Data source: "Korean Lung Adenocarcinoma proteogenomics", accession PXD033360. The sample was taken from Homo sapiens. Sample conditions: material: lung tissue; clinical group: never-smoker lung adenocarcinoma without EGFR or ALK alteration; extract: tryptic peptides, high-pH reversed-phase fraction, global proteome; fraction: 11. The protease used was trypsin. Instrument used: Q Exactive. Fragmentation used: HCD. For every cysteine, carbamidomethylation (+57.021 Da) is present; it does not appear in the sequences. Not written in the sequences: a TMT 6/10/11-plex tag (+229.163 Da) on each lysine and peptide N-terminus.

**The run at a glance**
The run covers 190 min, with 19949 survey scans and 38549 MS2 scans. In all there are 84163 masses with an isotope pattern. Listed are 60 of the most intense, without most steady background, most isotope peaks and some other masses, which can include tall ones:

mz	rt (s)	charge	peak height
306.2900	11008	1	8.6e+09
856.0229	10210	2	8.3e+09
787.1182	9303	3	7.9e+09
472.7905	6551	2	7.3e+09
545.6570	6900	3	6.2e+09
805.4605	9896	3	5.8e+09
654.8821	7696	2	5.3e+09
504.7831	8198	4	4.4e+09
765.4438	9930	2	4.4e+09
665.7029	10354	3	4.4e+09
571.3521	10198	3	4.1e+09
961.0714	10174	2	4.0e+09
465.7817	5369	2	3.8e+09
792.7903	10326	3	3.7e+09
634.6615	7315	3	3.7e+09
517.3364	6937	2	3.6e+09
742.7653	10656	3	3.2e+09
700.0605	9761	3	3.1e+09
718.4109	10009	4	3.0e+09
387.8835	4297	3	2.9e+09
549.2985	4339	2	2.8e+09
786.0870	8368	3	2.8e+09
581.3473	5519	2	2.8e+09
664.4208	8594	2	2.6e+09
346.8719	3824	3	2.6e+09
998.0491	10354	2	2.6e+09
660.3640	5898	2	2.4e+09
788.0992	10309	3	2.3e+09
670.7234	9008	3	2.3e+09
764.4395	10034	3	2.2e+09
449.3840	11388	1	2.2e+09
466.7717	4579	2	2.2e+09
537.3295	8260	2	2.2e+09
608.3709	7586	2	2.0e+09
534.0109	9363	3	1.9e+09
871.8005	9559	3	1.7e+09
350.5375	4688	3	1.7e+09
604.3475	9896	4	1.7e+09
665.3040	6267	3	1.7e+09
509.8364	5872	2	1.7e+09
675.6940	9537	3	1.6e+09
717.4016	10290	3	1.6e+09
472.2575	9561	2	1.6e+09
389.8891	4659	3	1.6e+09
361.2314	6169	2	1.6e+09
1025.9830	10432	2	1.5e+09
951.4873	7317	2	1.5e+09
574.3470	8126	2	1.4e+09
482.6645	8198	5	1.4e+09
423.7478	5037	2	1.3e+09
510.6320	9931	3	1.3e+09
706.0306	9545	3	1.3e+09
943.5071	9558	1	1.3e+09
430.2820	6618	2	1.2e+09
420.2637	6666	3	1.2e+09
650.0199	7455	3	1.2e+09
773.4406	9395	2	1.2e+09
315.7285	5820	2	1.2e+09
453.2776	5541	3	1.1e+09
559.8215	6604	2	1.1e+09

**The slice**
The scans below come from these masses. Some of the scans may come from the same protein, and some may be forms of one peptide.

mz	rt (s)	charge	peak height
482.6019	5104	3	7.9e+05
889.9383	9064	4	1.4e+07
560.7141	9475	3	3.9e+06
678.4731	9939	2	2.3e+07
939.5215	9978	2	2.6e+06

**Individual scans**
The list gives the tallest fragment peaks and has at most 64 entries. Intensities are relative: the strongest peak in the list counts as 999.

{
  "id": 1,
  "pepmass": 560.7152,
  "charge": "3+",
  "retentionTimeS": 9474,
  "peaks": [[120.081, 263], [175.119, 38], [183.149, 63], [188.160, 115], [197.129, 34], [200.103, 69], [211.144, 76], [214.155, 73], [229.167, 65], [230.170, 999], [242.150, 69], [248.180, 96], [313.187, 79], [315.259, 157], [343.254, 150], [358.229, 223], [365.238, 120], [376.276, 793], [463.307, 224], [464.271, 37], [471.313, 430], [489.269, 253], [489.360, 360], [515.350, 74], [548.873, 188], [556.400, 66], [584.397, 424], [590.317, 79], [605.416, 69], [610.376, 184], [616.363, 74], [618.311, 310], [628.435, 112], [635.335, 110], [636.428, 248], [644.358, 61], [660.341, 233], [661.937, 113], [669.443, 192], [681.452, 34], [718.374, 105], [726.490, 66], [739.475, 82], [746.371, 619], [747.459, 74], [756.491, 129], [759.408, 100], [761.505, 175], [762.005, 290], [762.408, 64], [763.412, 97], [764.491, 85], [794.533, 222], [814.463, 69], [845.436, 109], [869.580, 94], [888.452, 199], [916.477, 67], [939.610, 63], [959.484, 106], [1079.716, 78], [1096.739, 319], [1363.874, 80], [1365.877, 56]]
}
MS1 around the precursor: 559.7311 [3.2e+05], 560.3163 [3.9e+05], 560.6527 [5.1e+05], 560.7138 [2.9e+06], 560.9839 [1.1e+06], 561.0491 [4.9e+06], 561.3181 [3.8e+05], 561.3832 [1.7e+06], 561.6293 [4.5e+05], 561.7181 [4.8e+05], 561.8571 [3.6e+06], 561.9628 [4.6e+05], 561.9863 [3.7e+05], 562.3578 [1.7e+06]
Possible peptides: {"IQLPIIQLRK": "firm"}
Ion assignments: 230.17: cleaved tag, 315.26: a1, 343.25: b1, 376.28: y1, 471.31: b2, 515.35: y2-NH3, 548.87: y7²⁺, 556.40: a3, 584.40: b3, 605.42: y8²⁺, 628.44: y3-NH3, 669.44: y9²⁺, 681.45: b4, 756.49: y4-NH3, 794.53: b5, 869.58: y5-NH3, 1079.72: y7-NH3, 1096.74: y7
Probable second peptide in the scan: QMEQVAQFLK/3 at m/z 560.66, with 489.27: b2, 489.36: y2, 618.31: b3, 636.43: y3, 746.37: b4, 764.49: y4, 845.44: b5, 916.48: b6

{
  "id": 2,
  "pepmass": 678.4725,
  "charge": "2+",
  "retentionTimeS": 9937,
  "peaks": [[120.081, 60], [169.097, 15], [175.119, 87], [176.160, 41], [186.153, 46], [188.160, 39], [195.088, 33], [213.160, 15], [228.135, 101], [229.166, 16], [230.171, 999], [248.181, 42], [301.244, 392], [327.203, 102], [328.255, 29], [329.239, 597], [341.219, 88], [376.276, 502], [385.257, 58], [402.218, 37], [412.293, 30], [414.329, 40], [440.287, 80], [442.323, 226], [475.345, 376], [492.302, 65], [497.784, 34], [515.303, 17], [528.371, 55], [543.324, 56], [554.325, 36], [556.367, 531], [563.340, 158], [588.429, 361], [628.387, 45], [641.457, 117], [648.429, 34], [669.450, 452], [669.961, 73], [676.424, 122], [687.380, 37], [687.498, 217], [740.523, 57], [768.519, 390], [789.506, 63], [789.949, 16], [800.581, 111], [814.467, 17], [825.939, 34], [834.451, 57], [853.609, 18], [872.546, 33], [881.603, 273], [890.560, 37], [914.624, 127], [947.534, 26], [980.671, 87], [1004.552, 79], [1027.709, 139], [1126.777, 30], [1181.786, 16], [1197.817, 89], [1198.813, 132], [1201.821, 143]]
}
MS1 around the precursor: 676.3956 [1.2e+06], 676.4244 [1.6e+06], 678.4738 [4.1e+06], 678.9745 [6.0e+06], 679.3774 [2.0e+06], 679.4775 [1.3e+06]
Possible peptides: {"VLNLVIVK": "firm"}
Ion assignments: 213.16: LV internal, 228.14: LN internal, 230.17: cleaved tag, 301.24: a1, 327.20: NLV internal, 329.24: b1, 341.22: LNL internal, 376.28: y1, 414.33: a2, 440.29: LNLV internal, 442.32: b2, 475.35: y2, 528.37: a3, 556.37: b3, 588.43: y3, 641.46: a4, 669.45: b4, 669.96: p-NH3²⁺, 687.50: y4, 740.52: a5, 768.52: b5, 800.58: y5, 853.61: a6, 881.60: b6, 914.62: y6, 980.67: b7, 1027.71: y7

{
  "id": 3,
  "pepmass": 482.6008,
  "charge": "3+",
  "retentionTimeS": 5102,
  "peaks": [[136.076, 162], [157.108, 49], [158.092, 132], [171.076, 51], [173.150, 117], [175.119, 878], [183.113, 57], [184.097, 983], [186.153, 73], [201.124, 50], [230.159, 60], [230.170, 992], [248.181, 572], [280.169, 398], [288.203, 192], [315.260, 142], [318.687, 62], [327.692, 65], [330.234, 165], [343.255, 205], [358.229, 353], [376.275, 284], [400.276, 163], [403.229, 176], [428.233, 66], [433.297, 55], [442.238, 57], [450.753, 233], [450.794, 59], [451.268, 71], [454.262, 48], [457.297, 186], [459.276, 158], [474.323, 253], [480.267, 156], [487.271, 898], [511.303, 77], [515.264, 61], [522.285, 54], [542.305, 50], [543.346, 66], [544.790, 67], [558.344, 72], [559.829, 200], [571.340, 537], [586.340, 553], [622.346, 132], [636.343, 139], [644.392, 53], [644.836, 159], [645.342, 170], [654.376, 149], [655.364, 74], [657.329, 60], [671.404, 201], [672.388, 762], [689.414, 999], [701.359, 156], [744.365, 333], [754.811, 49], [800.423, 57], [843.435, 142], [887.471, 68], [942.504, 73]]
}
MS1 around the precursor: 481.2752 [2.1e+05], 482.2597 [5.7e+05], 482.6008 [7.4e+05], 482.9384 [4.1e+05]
Possible peptides: {"QEVVSDRVER": "firm"}
Ion assignments: 157.11: y1-H2O, 158.09: y1-NH3, 175.12: y1, 230.17: cleaved tag, 280.17: y4²⁺, 330.23: a1, 358.23: b1, 403.23: y3, 459.28: a2, 480.27: y8²⁺, 487.27: b2, 522.29: b7²⁺, 542.31: y4-NH3, 544.79: y9²⁺, 558.34: a3, 586.34: b3, 636.34: b9²⁺, 657.33: y5-NH3, 744.37: y6-NH3, 843.44: y7-NH3, 887.47: b6, 942.50: y8-NH3

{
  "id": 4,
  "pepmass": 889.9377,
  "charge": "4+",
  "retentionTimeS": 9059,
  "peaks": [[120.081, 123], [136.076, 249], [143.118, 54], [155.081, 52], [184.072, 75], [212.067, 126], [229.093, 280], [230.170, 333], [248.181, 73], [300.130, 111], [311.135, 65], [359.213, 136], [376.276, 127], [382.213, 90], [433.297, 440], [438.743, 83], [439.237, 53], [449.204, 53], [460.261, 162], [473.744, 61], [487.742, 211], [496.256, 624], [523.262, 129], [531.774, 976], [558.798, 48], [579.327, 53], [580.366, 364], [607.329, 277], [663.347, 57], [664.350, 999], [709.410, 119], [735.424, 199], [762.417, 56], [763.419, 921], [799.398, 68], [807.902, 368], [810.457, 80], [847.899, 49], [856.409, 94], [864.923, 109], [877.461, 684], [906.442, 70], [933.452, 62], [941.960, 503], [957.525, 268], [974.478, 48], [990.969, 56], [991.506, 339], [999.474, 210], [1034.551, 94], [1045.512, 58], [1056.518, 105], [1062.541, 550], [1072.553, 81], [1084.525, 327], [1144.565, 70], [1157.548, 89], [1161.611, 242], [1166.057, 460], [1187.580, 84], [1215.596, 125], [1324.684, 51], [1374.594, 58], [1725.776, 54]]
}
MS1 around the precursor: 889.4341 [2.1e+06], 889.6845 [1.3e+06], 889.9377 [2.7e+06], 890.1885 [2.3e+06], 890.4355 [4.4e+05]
Possible peptides: {"ETFGVNNAVYGIDAM[Oxidation]NPSSRDDFTEFGK at M+1": "firm"}
Ion assignments: 120.08: imm F, 136.08: imm Y, 229.09: NN internal, 230.17: cleaved tag, 300.13: NNA internal, 359.21: b1, 376.28: y1, 433.30: y2, 449.20: YGID internal, 460.26: b2, 580.37: y3, 607.33: b3, 664.35: b4, 709.41: y4, 735.42: a5, 763.42: b5, 807.90: y12²⁺, 810.46: y5, 856.41: y13-NH3²⁺, 864.92: y13²⁺, 877.46: b6, 957.53: y6, 974.48: b7-NH3, 991.51: b7, 1034.55: a8, 1045.51: b8-NH3, 1062.54: b8, 1072.55: y7, 1161.61: b9, 1187.58: y8, 1324.68: b10

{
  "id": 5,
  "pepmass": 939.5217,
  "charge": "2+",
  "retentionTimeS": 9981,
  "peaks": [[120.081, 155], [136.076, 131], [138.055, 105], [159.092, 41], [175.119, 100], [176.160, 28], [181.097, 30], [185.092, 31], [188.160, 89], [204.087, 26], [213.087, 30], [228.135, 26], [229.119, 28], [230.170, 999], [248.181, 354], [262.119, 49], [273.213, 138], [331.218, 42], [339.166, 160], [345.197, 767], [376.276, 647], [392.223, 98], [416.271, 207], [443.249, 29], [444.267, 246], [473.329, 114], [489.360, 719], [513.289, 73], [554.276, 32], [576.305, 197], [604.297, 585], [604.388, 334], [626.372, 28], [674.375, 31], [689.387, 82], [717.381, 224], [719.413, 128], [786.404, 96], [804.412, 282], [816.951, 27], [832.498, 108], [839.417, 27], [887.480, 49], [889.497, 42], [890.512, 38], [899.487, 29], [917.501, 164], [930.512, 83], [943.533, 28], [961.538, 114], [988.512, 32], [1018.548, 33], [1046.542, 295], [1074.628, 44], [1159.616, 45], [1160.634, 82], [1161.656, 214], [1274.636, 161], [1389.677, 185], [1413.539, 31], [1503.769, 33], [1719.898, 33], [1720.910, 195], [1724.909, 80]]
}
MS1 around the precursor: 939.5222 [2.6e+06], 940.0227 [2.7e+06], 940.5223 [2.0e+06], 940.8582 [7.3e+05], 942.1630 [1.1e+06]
Possible peptides: {"DVCISLEIDDLK": "firm"}
Ion assignments: 229.12: ID internal, 230.17: cleaved tag, 345.20: b1, 376.28: y1, 416.27: a2, 443.25: ISLE internal, 444.27: b2, 489.36: y2, 576.31: a3, 604.30: b3, 604.39: y3, 689.39: a4, 717.38: b4, 719.41: y4, 786.40: b5-H2O, 804.41: b5, 832.50: y5, 889.50: a6, 899.49: b6-H2O, 917.50: b6, 930.51: p-H2O²⁺, 943.53: y6-H2O, 961.54: y6, 1018.55: a7, 1046.54: b7, 1074.63: y7, 1159.62: b8, 1161.66: y8, 1389.68: b10

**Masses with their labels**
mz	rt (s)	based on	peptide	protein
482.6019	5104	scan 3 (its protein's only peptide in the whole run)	QEVVSDRVER	CEP128 (rests on one peptide)
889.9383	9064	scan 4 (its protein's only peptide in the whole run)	ETFGVNNAVYGIDAM[Oxidation]NPSSRDDFTEFGK at M+1	EIF3J (rests on one peptide)
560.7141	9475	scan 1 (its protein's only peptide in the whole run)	IQLPIIQLRK	CHUK (rests on one peptide)
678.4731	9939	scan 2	VLNLVIVK	RPS6
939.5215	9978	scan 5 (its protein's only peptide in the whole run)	DVCISLEIDDLK	EIF3J (rests on one peptide)

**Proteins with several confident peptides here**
- Scans 4 and 5: 2 peptides of Eukaryotic translation initiation factor 3 subunit J (EIF3J, O75822). These scans cover residues 134-161 and 186-197 of its 258 residues.